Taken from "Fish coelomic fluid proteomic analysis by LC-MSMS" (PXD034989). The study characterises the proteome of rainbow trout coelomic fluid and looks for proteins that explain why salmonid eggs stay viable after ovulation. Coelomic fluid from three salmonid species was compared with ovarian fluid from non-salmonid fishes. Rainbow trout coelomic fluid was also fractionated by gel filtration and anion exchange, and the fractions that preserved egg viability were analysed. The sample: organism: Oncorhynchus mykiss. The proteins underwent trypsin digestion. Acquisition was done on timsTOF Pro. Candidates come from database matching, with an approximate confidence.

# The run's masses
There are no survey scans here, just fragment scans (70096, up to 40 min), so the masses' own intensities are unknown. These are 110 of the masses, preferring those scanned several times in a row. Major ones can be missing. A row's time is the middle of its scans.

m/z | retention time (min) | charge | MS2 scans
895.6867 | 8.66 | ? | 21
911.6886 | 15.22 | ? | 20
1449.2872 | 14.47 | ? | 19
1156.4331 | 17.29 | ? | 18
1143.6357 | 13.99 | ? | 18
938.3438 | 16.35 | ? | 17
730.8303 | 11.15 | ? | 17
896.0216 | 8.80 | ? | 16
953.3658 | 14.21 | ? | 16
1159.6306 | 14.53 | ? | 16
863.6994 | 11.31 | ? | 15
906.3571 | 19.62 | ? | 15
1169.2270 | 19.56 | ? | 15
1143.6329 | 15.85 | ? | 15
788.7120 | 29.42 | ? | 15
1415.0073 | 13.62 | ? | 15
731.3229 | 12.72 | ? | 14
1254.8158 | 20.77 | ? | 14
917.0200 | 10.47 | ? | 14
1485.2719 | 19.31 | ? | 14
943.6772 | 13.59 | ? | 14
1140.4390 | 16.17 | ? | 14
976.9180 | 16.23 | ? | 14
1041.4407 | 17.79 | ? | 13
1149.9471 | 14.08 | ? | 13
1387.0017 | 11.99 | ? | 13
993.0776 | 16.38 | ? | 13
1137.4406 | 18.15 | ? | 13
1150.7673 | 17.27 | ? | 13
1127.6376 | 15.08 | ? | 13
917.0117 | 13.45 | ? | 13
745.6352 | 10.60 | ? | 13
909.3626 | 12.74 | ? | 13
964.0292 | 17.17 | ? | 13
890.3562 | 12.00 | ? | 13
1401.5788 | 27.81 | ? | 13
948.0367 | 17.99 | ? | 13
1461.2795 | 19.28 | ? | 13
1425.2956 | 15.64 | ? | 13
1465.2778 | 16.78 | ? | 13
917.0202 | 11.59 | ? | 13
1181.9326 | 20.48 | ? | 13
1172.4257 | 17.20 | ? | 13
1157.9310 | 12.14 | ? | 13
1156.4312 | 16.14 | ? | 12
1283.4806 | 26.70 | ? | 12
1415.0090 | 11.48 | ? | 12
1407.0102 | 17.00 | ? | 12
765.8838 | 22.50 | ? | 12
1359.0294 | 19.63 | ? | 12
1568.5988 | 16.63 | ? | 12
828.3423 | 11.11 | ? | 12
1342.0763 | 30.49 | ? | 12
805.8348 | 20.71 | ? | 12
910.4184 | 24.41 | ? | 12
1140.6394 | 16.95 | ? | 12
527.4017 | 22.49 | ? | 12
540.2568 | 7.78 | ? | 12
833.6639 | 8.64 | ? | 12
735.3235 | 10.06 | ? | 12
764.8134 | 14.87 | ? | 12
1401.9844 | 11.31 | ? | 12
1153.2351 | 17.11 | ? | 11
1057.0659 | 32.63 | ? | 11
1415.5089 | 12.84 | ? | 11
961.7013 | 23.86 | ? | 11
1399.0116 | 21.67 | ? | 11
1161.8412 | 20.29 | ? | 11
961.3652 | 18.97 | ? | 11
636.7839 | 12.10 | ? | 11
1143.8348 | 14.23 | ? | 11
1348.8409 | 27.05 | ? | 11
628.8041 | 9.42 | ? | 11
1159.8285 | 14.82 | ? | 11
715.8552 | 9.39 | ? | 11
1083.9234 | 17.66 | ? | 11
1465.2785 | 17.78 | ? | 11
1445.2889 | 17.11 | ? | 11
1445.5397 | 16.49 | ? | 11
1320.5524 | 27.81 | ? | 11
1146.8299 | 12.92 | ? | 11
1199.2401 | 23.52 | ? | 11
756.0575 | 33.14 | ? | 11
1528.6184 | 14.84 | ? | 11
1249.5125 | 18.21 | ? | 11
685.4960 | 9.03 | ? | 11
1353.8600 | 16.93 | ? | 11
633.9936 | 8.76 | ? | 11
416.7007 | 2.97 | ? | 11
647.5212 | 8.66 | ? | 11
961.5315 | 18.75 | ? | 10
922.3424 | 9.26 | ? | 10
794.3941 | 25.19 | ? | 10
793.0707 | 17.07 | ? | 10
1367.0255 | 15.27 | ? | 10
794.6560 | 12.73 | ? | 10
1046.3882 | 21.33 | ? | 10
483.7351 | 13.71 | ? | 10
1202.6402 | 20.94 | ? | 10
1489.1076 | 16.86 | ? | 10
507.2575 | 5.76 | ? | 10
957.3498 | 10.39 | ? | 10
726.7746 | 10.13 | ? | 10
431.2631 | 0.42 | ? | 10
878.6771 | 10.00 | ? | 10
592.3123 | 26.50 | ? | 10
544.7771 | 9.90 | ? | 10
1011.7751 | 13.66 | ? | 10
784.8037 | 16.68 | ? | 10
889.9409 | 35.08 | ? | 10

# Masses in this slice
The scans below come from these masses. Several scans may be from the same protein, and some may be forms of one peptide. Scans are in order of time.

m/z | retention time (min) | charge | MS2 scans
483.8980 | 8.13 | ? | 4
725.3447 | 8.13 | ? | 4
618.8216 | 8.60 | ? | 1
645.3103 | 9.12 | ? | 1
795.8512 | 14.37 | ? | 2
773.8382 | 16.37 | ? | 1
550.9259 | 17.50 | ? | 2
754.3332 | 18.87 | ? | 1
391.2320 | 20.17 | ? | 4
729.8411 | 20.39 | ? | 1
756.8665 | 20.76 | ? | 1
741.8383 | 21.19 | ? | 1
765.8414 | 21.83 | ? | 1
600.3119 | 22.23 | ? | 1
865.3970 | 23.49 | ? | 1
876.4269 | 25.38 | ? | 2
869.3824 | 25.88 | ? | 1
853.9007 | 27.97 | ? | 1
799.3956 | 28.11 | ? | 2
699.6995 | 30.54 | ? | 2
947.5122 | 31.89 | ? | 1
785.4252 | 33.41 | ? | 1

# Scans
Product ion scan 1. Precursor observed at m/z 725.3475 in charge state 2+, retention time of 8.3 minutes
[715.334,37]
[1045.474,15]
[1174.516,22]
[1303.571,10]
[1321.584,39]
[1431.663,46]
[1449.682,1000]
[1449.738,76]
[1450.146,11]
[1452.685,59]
Explained peaks:
y7	715.334
y10	1045.474
y11	1174.516
y12	1321.584
b12	1303.571
p	1449.682
Top hit: KFEC[Carbamidomethyl]AVEHSAGSK
Match probability: 90%
Runners-up: none

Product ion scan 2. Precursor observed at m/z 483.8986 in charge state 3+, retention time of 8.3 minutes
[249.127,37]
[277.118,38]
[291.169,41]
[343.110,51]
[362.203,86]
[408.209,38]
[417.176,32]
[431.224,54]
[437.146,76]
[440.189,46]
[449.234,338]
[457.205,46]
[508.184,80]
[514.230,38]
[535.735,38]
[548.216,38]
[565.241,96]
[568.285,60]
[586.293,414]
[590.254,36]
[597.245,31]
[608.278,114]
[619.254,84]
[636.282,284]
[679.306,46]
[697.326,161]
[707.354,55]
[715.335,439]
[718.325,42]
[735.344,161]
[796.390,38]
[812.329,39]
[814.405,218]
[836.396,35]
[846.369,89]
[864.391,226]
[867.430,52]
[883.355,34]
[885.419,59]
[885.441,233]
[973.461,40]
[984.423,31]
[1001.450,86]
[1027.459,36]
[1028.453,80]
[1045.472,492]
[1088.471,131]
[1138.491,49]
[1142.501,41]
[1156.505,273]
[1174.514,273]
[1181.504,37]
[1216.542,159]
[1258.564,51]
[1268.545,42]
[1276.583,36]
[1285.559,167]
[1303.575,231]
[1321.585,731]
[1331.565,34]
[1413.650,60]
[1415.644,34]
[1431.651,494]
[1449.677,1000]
The same neutral mass as scan 1, at another charge and at about the same time. Shared peaks include scan 1's b12, y7, y10, y11 and y12.
Explained peaks:
y3	291.169
y4	362.203
y5	449.234
y6	586.293
y7	715.335
y8	814.405
y9	885.441
y10	1045.472
y11	1174.514
y12	1321.585
b4	565.241
b5	636.282
b6	735.344
b7	864.391
b8	1001.450
b11	1216.542
b12	1303.575
y5-H2O	431.224
y6-H2O	568.285
y7-H2O	697.326
y8-H2O	796.390
y9-H2O	867.430
y10-H2O	1027.459
y10-NH3	1028.453
y10-H2O++	514.230
y11-H2O	1156.505
b4-NH3	548.216
b5-NH3	619.254
b6-NH3	718.325
b8-NH3	984.423
b9-H2O++	535.735
b10-NH3	1142.501
b12-H2O	1285.559
a6	707.354
a7	836.396
a8	973.461
p	1449.677
internal-FE	277.118
internal-FEC[Carbamidomethyl]	437.146
internal-FEC[Carbamidomethyl]A	508.184
Top hit: KFEC[Carbamidomethyl]AVEHSAGSK
Match probability: 99%
Runners-up: none

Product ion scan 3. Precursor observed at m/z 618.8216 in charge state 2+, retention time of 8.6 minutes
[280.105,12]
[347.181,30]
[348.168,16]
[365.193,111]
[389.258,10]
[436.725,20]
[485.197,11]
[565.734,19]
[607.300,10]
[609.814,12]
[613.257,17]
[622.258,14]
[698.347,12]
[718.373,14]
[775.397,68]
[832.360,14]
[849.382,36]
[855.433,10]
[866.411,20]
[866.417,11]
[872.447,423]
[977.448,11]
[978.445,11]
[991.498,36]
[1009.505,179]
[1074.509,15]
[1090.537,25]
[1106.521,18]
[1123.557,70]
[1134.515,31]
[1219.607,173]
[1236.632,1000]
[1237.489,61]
Explained peaks:
y6	718.373
y7	775.397
y8	872.447
y8++	436.725
y9	1009.505
y10	1123.557
b3	365.193
b8	849.382
b9	977.448
b10	1090.537
y8-NH3	855.433
y9-H2O	991.498
y10-NH3	1106.521
b3-H2O	347.181
b3-NH3	348.168
b8-NH3	832.360
p-H2O++	609.814
p	1236.632
internal-PGSQD	485.197
internal-PGSQDQ	613.257
b9 isotope	978.445
Top hit: INHPGSQDQLK
Match probability: 99%
Runners-up: none

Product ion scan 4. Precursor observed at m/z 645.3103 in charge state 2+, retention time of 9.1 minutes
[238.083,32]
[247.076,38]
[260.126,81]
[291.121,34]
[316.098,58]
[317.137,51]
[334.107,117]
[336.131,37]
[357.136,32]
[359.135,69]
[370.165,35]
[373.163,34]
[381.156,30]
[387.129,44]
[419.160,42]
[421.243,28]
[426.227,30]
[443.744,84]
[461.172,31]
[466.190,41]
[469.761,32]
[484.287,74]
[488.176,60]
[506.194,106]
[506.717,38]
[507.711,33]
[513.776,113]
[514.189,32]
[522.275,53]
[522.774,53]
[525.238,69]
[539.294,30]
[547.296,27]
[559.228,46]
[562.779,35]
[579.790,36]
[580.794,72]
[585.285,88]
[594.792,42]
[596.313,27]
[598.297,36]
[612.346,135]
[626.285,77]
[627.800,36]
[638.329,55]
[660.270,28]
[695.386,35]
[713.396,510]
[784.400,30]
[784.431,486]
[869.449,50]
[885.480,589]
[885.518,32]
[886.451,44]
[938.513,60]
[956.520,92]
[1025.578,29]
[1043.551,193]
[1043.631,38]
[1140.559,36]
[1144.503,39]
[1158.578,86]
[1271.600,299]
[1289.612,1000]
Explained peaks:
y4	484.287
y5	612.346
y6	713.396
y7	784.431
y8	885.480
y9	956.520
y10	1043.551
y10++	522.275
y11	1158.578
y11++	579.790
b2	247.076
b3	334.107
b5	506.194
y6-H2O	695.386
y9-H2O	938.513
y9-H2O++	469.761
y11-H2O	1140.559
b3-H2O	316.098
b4-H2O	387.129
b5-H2O	488.176
b7-H2O	660.270
b10-H2O++	506.717
p	1289.612
internal-SAT	260.126
y10++ isotope	522.774
Top hit: MDSATATQSHIK
Match probability: 99%
Runners-up: none

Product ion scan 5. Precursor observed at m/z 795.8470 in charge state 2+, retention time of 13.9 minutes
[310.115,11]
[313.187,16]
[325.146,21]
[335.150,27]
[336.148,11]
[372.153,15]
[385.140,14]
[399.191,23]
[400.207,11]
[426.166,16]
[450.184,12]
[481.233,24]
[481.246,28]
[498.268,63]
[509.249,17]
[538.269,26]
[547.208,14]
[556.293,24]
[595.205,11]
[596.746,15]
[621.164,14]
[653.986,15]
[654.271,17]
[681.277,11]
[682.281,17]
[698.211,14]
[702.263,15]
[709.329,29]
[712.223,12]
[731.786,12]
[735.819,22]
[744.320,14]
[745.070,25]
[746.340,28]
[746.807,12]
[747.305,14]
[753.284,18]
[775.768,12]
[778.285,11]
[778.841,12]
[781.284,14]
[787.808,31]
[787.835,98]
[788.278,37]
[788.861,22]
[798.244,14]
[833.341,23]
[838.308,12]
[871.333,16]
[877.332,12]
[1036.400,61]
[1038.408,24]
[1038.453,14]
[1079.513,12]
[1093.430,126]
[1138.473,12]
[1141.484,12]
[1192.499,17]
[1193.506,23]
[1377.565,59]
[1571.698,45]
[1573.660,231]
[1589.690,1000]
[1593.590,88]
Explained peaks:
y2	335.150
y3	450.184
y6	781.284
y7	838.308
y9	1036.400
y10	1093.430
y10++	547.208
y11	1192.499
y11++	596.746
y13	1377.565
b4	399.191
b5	498.268
b5-NH3	481.246
b6-NH3	538.269
y11 isotope	1193.506
Top hit: VNANVGPTGDESDC[Carbamidomethyl]R
Match probability: 99%
Runners-up: none

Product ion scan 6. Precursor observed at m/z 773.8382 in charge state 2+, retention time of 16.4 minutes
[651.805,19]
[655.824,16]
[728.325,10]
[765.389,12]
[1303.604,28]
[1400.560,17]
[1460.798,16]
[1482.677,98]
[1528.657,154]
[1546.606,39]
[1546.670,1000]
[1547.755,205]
Explained peaks:
y11++	651.805
b12	1400.560
p	1546.670
Top hit: EDM[Oxidation]HDLTLDENAK
Match probability: 60%
Runners-up: none of these 40%

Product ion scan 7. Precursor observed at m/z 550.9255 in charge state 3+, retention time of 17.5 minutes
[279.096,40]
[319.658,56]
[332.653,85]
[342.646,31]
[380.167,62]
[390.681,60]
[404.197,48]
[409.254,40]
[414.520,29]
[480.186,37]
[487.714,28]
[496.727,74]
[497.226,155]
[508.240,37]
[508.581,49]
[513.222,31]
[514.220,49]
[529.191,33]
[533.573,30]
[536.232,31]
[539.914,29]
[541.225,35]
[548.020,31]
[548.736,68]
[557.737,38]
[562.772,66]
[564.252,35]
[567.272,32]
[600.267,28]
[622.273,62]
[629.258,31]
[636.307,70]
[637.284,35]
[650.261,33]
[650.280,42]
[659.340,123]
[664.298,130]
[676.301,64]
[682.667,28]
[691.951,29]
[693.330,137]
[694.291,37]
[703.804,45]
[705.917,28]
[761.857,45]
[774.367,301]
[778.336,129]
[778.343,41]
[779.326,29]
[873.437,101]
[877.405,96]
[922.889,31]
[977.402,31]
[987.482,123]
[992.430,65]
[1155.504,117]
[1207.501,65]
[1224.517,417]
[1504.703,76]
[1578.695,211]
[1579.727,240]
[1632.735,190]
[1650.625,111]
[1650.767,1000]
Explained peaks:
y5	659.340
y6	774.367
y7	873.437
y8	987.482
y9++	562.772
y10++	636.307
y11++	693.330
y12++	761.857
y12+++	508.240
y13	1579.727
b4	380.167
b6	664.298
b6++	332.653
b7	778.336
b8	877.405
b9	992.430
b9++	496.727
b10	1155.504
y12-H2O	1504.703
b9-H2O++	487.714
b11-H2O	1224.517
b12-H2O++	694.291
p	1650.767
internal-DY	279.096
internal-NFHN	513.222
internal-DYSY	529.191
Top hit: AGHNFHNVDYSYVK
Match probability: 99%
Runners-up: none

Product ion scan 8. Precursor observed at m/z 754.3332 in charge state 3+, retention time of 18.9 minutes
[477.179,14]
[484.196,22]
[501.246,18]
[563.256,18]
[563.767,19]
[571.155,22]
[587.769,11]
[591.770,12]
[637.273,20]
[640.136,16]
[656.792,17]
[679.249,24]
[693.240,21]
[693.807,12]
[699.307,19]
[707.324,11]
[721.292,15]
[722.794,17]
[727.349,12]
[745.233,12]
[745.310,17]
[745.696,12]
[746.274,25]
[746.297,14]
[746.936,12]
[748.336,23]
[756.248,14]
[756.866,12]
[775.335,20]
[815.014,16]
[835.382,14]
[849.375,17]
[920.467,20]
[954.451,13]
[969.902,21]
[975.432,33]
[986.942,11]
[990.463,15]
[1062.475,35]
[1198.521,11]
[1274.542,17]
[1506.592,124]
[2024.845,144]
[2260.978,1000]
Explained peaks:
y6	748.336
y7	835.382
y11++	637.273
y12++	693.807
y13++	775.335
y17	2024.845
y18++	1062.475
b4	484.196
b9++	563.256
b10++	591.770
p	2260.978
Top hit: HVSC[Carbamidomethyl]VEYIHGEDSEVSEER
Match probability: 99%
Runners-up: none

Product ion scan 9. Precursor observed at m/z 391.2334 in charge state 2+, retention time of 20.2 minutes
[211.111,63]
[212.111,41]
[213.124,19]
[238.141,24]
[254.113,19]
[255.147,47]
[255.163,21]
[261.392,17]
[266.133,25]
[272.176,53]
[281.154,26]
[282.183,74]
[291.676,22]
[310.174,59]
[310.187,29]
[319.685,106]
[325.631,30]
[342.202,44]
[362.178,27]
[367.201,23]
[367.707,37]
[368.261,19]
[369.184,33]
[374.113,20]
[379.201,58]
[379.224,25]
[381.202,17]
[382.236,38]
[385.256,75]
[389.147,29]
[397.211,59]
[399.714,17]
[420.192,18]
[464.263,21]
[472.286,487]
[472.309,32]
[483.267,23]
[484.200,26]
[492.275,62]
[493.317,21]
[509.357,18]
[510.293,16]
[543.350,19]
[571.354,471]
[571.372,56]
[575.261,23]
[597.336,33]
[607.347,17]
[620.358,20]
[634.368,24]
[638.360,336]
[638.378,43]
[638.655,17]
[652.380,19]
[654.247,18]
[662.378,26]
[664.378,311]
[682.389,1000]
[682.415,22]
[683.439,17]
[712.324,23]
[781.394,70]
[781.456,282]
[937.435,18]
Explained peaks:
y2	272.176
y3	385.256
y4	472.286
y5	571.354
b2	211.111
b3	310.174
b4	397.211
b5	510.293
b6	607.347
y2-NH3	255.147
b4-H2O	379.201
b5-H2O	492.275
a3	282.183
p	781.456
Top hit: [Gln->pyro-Glu]-QVVSLPR
Match probability: 98%
Runners-up: none

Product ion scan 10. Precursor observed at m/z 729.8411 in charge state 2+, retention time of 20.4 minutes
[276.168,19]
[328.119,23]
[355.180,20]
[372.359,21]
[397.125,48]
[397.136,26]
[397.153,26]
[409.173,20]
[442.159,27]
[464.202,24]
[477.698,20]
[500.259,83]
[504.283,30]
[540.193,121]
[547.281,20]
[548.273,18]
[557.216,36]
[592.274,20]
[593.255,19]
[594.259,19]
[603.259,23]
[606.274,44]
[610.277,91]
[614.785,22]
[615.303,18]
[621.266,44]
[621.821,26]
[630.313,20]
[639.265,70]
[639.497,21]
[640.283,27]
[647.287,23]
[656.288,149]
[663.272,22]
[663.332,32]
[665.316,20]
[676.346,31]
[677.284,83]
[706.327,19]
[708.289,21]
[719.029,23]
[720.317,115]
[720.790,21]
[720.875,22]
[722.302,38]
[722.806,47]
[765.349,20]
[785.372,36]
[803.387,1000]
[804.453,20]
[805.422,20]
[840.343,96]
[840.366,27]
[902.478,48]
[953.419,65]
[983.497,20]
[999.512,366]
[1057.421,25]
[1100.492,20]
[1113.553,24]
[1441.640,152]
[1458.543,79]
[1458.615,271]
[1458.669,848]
Explained peaks:
y4	504.283
y6	706.327
y7	803.387
y9	999.512
y9++	500.259
y10	1113.553
y11++	614.785
y12++	665.316
b5	557.216
b6	656.288
b8	840.366
y7-H2O	785.372
y10-H2O++	548.273
y11-NH3++	606.274
b3-H2O	328.119
b4-H2O	442.159
b5-NH3	540.193
b6-NH3	639.265
p	1458.669
Top hit: ETDNPVPSDTIDR
Match probability: 99%
Runners-up: none

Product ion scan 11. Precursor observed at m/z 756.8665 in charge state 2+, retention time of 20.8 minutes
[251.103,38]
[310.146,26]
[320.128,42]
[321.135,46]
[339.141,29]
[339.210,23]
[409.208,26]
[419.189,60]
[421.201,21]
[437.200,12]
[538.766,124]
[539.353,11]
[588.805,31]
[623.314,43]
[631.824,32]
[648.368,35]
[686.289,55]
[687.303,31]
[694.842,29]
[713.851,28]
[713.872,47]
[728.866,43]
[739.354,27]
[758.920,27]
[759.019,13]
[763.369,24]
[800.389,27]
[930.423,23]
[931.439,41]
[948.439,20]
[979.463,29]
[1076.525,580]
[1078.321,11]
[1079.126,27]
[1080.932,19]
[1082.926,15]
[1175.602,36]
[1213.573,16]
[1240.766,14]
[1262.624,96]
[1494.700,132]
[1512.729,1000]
Explained peaks:
y5	648.368
y8	979.463
y9	1076.525
y9++	538.766
y10	1175.602
y11	1262.624
y11++	631.824
b2	251.103
b4	437.200
y11-NH3++	623.314
b3-H2O	320.128
b4-H2O	419.189
a3	310.146
a4	409.208
Top hit: SYSVPSDEKEIMK
Match probability: 90%
Runners-up: none

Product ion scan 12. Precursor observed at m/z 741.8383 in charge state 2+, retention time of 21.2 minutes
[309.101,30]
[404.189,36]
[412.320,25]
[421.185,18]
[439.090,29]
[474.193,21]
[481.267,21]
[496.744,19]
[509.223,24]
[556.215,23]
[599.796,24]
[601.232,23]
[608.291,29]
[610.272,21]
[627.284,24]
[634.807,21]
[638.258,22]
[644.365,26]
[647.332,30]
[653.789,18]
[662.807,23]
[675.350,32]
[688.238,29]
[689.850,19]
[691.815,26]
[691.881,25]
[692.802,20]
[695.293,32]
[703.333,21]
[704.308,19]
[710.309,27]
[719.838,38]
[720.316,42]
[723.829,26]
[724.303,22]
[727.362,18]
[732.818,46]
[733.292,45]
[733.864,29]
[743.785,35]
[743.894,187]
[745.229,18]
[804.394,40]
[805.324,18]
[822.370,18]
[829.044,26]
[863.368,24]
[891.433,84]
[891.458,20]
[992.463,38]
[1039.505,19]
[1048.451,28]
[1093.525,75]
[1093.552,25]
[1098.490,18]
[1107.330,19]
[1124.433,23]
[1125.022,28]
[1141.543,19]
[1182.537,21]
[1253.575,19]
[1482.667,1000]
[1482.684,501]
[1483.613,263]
Explained peaks:
y6	644.365
y7	804.394
y8	891.433
y9++	496.744
y10	1093.525
y11	1253.575
y11++	627.284
y12++	662.807
b11	1124.433
y12-H2O++	653.789
p-H2O++	732.818
p	1482.667
Top hit: TGAC[Carbamidomethyl]TTSC[Carbamidomethyl]DLGLAR
Match probability: 90%
Runners-up: none

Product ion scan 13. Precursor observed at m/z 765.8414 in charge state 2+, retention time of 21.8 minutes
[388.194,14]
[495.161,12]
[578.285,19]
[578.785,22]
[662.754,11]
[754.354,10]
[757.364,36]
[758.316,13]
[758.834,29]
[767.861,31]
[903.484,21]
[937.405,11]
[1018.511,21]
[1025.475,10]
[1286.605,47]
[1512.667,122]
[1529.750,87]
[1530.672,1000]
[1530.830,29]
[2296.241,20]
Explained peaks:
y8	903.484
y9	1018.511
y10++	578.285
y11	1286.605
b4-H2O	495.161
b8-H2O	937.405
p	1530.672
y10++ isotope	578.785
Top hit: EDMHDLTLDENAK
Match probability: 90%
Runners-up: none

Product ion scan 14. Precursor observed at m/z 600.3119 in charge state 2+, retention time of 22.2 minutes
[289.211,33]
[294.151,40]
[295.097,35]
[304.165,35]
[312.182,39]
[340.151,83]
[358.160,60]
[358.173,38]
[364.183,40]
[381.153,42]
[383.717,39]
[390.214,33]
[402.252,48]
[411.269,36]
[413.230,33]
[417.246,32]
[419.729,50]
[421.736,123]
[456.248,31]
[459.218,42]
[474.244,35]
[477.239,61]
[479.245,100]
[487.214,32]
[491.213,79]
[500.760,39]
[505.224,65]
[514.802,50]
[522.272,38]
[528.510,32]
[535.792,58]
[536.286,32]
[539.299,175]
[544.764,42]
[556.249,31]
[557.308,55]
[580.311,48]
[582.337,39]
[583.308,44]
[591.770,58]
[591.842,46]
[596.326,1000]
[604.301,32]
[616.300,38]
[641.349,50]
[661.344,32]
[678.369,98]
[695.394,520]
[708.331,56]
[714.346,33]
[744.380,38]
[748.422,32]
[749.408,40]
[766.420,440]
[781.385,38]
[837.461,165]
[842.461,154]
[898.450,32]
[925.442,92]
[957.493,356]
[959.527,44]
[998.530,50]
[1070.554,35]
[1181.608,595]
Explained peaks:
y3	402.252
y4	539.299
y5	596.326
y6	695.394
y7	842.461
y7++	421.736
y8	957.493
y8++	479.245
y9	1070.554
y9++	535.792
b3	358.160
b4	505.224
b5	604.301
y4-NH3	522.272
y6-NH3	678.369
y7-NH3++	413.230
b3-H2O	340.151
b4-H2O	487.214
internal-FVG	304.165
Top hit: ELDFVGHQVR
Match probability: 99%
Runners-up: none

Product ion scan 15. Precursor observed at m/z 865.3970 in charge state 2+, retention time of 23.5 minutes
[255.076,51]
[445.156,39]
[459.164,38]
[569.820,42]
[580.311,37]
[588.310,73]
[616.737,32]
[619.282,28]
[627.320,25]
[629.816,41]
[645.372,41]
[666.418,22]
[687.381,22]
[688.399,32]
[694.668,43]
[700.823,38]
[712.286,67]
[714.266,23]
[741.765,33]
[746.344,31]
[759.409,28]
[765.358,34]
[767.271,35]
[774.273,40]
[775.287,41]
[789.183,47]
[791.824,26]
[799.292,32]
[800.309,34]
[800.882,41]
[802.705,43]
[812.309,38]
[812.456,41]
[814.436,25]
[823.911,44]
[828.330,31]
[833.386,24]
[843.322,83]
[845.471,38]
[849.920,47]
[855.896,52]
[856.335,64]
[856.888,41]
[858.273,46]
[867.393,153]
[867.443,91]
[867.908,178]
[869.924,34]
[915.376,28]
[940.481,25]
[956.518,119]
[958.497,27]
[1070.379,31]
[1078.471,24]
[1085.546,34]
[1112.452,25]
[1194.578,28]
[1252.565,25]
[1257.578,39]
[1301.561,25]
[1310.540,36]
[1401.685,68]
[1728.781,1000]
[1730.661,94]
Explained peaks:
y5	588.310
y6	687.381
y9	956.518
y10	1085.546
y13++	700.823
y14++	765.358
y15++	800.882
b4	459.164
b7	774.273
y12-H2O++	627.320
p-NH3++	856.888
Top hit: EAEEGEEPTAVIDANR
Match probability: 90%
Runners-up: none

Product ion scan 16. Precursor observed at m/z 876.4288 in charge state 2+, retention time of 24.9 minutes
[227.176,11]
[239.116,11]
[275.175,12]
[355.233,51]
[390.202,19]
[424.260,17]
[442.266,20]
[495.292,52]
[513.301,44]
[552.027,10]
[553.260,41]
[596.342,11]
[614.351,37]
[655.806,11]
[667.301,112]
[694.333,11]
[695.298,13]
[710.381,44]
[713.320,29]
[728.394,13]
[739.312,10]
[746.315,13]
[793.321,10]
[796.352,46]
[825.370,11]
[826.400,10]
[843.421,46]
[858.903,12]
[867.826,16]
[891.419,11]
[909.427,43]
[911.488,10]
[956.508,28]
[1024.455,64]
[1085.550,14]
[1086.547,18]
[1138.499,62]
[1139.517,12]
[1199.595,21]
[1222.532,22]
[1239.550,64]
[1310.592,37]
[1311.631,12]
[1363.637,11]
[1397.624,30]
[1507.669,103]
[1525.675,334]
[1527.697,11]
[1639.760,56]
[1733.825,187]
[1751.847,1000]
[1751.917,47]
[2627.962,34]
Explained peaks:
y2	275.175
y3	390.202
y4	553.260
y5	667.301
y6	796.352
y7	909.427
y8	1024.455
y9	1138.499
y10	1239.550
y11	1310.592
y11++	655.806
y12	1397.624
y13	1525.675
b2	227.176
b3	355.233
b4	442.266
b5	513.301
b6	614.351
b7	728.394
b8	843.421
b9	956.508
b10	1085.550
b11	1199.595
y7-H2O	891.419
y10-NH3	1222.532
y13-H2O	1507.669
b4-H2O	424.260
b5-H2O	495.292
b6-H2O	596.342
b7-H2O	710.381
b8-NH3	826.400
p	1751.847
b10 isotope	1086.547
Top hit: LIQSATNDLENYDQK
Match probability: 99%
Runners-up: none

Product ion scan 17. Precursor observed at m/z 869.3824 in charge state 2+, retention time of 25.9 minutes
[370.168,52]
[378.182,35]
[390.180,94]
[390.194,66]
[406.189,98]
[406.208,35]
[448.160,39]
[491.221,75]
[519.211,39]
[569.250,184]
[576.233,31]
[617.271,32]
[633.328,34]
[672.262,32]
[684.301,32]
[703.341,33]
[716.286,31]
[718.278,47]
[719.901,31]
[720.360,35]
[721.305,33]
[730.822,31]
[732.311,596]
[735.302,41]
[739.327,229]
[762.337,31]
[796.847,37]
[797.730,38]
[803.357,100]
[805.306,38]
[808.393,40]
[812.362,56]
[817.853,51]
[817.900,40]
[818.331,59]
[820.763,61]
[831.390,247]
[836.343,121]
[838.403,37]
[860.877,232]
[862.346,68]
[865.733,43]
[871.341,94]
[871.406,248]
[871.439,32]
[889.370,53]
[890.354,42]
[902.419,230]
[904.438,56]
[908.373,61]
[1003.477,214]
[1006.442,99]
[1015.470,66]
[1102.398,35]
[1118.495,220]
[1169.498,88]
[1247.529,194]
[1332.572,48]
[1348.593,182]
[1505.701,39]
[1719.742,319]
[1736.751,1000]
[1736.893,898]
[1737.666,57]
Explained peaks:
y3	406.189
y4	569.250
y5	732.311
y6	831.390
y7	902.419
y8	1003.477
y9	1118.495
y10	1247.529
y11	1348.593
y13++	812.362
b3	390.180
b4	491.221
b6	735.302
b7	836.343
b9	1006.442
b10	1169.498
b11	1332.572
y13-H2O++	803.357
b6-NH3	718.278
b7-H2O	818.331
b8-H2O	889.370
b8-NH3	890.354
p-NH3++	860.877
Top hit: NFQTEDTAVYYC[Carbamidomethyl]AR
Match probability: 99%
Runners-up: none

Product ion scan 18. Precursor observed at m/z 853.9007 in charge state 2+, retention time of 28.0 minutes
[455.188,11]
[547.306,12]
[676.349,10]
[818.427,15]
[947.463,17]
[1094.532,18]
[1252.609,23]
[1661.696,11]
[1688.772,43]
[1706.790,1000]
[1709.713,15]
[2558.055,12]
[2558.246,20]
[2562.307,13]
Explained peaks:
y5	547.306
y6	676.349
y8	818.427
y9	947.463
y10	1094.532
y12	1252.609
b5	455.188
p	1706.790
Top hit: GPDGQSAFEAAETDAIK
Match probability: 90%
Runners-up: none

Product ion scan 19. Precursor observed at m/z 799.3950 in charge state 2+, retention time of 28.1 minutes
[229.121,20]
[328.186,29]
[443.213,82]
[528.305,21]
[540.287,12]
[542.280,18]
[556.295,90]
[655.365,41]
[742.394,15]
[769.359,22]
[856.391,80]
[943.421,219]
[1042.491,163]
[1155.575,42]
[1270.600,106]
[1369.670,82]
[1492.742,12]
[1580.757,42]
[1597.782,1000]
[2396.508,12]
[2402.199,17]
Explained peaks:
y4	540.287
y6	769.359
y7	856.391
y8	943.421
y9	1042.491
y10	1155.575
y11	1270.600
y12	1369.670
b2	229.121
b3	328.186
b4	443.213
b5	556.295
b6	655.365
b7	742.394
a5	528.305
p	1597.782
Top hit: DIVDIVSSNDEHVR
Match probability: 99%
Runners-up: none

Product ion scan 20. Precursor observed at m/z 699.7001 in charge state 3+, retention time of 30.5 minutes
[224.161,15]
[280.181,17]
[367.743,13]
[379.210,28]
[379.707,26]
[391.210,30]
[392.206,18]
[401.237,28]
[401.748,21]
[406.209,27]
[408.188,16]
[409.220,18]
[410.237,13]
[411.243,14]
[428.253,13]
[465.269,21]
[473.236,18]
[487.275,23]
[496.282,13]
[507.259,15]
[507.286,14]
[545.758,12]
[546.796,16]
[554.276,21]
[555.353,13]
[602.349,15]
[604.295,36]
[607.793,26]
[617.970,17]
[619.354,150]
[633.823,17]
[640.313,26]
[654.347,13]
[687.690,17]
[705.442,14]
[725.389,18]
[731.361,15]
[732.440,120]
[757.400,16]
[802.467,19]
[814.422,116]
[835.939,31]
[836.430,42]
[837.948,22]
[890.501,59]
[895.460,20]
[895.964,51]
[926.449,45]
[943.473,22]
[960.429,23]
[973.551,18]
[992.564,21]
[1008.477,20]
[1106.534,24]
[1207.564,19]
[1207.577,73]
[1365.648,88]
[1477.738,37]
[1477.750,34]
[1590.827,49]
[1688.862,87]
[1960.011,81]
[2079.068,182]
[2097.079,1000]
Explained peaks:
y3	406.209
y4	507.259
y6	757.400
y6++	379.210
y7	814.422
y8	943.473
y9	1106.534
y10	1207.577
y10++	604.295
y12	1365.648
y15	1688.862
y16++	895.460
y18	1960.011
b4	409.220
b6	619.354
b7	732.440
b8++	410.237
b9	890.501
b10++	496.282
b14	1477.738
b15	1590.827
b17++	926.449
y13-NH3++	731.361
y15-H2O++	835.939
y15-NH3++	836.430
b4-H2O	391.210
b8-H2O++	401.237
b10-H2O	973.551
b10-H2O++	487.275
a3	280.181
p	2097.079
Top hit: HGITPLLSATYEGHLTC[Carbamidomethyl]VK
Match probability: 99%
Runners-up: none

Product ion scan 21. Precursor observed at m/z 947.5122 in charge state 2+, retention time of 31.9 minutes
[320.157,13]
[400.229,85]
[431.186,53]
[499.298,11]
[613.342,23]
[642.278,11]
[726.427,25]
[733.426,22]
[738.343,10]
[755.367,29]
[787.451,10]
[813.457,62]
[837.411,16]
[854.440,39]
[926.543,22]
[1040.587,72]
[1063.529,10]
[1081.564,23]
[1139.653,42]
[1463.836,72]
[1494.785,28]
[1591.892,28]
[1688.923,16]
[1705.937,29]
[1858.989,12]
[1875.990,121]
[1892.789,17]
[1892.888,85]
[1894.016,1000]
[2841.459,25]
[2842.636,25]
Explained peaks:
y3	400.229
y4	499.298
y5	613.342
y6	726.427
y7	813.457
y8	926.543
y9	1040.587
y10	1139.653
y13	1463.836
y14	1591.892
y15	1705.937
b4	431.186
b6	642.278
b7	755.367
b8	854.440
b10	1081.564
b14	1494.785
y14-H2O++	787.451
y15-NH3	1688.923
b7-NH3	738.343
b8-NH3	837.411
p	1894.016
Top hit: TSNQPNLVNLSLNVPQR
Match probability: 99%
Runners-up: none

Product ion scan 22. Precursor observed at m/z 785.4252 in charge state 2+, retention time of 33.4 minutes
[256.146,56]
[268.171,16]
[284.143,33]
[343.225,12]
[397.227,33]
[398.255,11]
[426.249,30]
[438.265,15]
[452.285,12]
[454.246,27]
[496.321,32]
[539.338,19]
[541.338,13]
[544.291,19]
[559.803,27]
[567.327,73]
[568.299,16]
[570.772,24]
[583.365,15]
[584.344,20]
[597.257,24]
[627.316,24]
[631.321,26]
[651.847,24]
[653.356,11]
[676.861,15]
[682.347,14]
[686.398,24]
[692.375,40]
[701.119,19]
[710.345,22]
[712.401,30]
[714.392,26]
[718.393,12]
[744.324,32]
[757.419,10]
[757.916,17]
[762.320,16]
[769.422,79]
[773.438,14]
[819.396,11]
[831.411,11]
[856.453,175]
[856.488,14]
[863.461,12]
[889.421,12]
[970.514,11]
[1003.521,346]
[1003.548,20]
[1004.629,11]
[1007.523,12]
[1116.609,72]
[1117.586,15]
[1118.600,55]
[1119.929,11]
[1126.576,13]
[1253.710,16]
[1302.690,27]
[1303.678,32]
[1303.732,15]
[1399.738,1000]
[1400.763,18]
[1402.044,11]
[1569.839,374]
Explained peaks:
y4	496.321
y5	583.365
y6	712.401
y7	769.422
y8	856.453
y9	1003.521
y10	1116.609
y11	1302.690
y11++	651.847
y12	1399.738
b4	454.246
b5	567.327
b6	714.392
a4	426.249
a5	539.338
p	1569.839
internal-LPW	397.227
internal-PWIF	544.291
internal-PWIFS	631.321
Top hit: GLPWIFSGESVHLK
Match probability: 99%
Runners-up: none

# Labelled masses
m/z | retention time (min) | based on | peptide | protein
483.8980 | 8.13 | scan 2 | KFEC[Carbamidomethyl]AVEHSAGSK | Ig-like domain-containing protein (A0A8C7NK04)
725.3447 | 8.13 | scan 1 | KFEC[Carbamidomethyl]AVEHSAGSK | Ig-like domain-containing protein (A0A8C7NK04)
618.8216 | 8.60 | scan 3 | INHPGSQDQLK | EF-hand domain-containing protein (A0A060WJ28)
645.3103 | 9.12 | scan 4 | MDSATATQSHIK | ferroxidase (A0A8K9Y3R7)
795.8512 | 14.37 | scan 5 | VNANVGPTGDESDC[Carbamidomethyl]R | ferroxidase (A0A8K9Y3R7)
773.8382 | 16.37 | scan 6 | EDM[Oxidation]HDLTLDENAK (uncertain) | ferroxidase (A0A8K9Y3R7), if the peptide is right
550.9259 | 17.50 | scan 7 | AGHNFHNVDYSYVK | Cathepsin B (A0A8C7RUQ3)
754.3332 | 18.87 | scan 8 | HVSC[Carbamidomethyl]VEYIHGEDSEVSEER | adamts13
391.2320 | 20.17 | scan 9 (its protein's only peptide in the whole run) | [Gln->pyro-Glu]-QVVSLPR | ephb4a (rests on one peptide)
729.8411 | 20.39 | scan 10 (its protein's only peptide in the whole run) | ETDNPVPSDTIDR | DPY30 domain-containing protein 1 (A0A060WYD6) (rests on one peptide)
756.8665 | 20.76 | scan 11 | SYSVPSDEKEIMK | Cathepsin B (A0A8C7RUQ3)
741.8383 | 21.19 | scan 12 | TGAC[Carbamidomethyl]TTSC[Carbamidomethyl]DLGLAR | adamts13
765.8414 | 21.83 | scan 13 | EDMHDLTLDENAK | ferroxidase (A0A8K9Y3R7)
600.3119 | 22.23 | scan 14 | ELDFVGHQVR | EF-hand domain-containing protein (A0A060WJ28)
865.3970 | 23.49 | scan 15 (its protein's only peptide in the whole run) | EAEEGEEPTAVIDANR | Serum deprivation-response protein (A0A8C7P6G2) (rests on one peptide)
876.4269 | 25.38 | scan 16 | LIQSATNDLENYDQK | EF-hand domain-containing protein (A0A060WJ28)
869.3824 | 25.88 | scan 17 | NFQTEDTAVYYC[Carbamidomethyl]AR | a variant or close relative of Ig-like domain-containing protein (A0A060YPA4)
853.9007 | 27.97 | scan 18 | GPDGQSAFEAAETDAIK | Myotrophin (A0A8K9XPV3)
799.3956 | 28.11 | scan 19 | DIVDIVSSNDEHVR | C3/C5 convertase (A0A8C7UQQ3)
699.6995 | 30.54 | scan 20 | HGITPLLSATYEGHLTC[Carbamidomethyl]VK | Myotrophin (A0A8K9XPV3)
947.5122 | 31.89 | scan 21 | TSNQPNLVNLSLNVPQR | Ig-like domain-containing protein (A0A8C7NK04)
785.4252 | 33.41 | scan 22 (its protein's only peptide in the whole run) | GLPWIFSGESVHLK | Ig-like domain-containing protein (A0A060XHI3) (rests on one peptide)

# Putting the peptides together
- Scans 1, 2 and 21: 2 peptides of Ig-like domain-containing protein (A0A8C7NK04, Oncorhynchus mykiss). These scans cover residues 211-223 and 546-562 of its 566 residues.
- Scans 3, 14 and 16: 3 peptides of EF-hand domain-containing protein (GSONMT00008691001, A0A060WJ28, Oncorhynchus mykiss). These scans cover residues 89-98, 156-170 and 218-228 of its 446 residues.
- Scans 4, 5 and 13: 3 peptides of ferroxidase (f5, A0A8K9Y3R7, Oncorhynchus mykiss). These scans cover residues 338-349, 1459-1471 and 1612-1626 of its 2121 residues. Scan 6 may belong here too.
- Scans 7 and 11: 2 peptides of Cathepsin B (A0A8C7RUQ3, Oncorhynchus mykiss). These scans cover residues 60-73 and 246-258 of its 348 residues.
- Scans 8 and 12: 2 peptides of Peptidase M12B domain-containing protein (adamts13, A0A8C7QCI8, Oncorhynchus mykiss). These scans cover residues 1151-1164 and 1166-1184 of its 1555 residues.
- Scans 18 and 20: 2 peptides of Myotrophin (LOC110490487, A0A8K9XPV3, Oncorhynchus mykiss). These scans cover residues 66-84 and 97-113 of its 117 residues.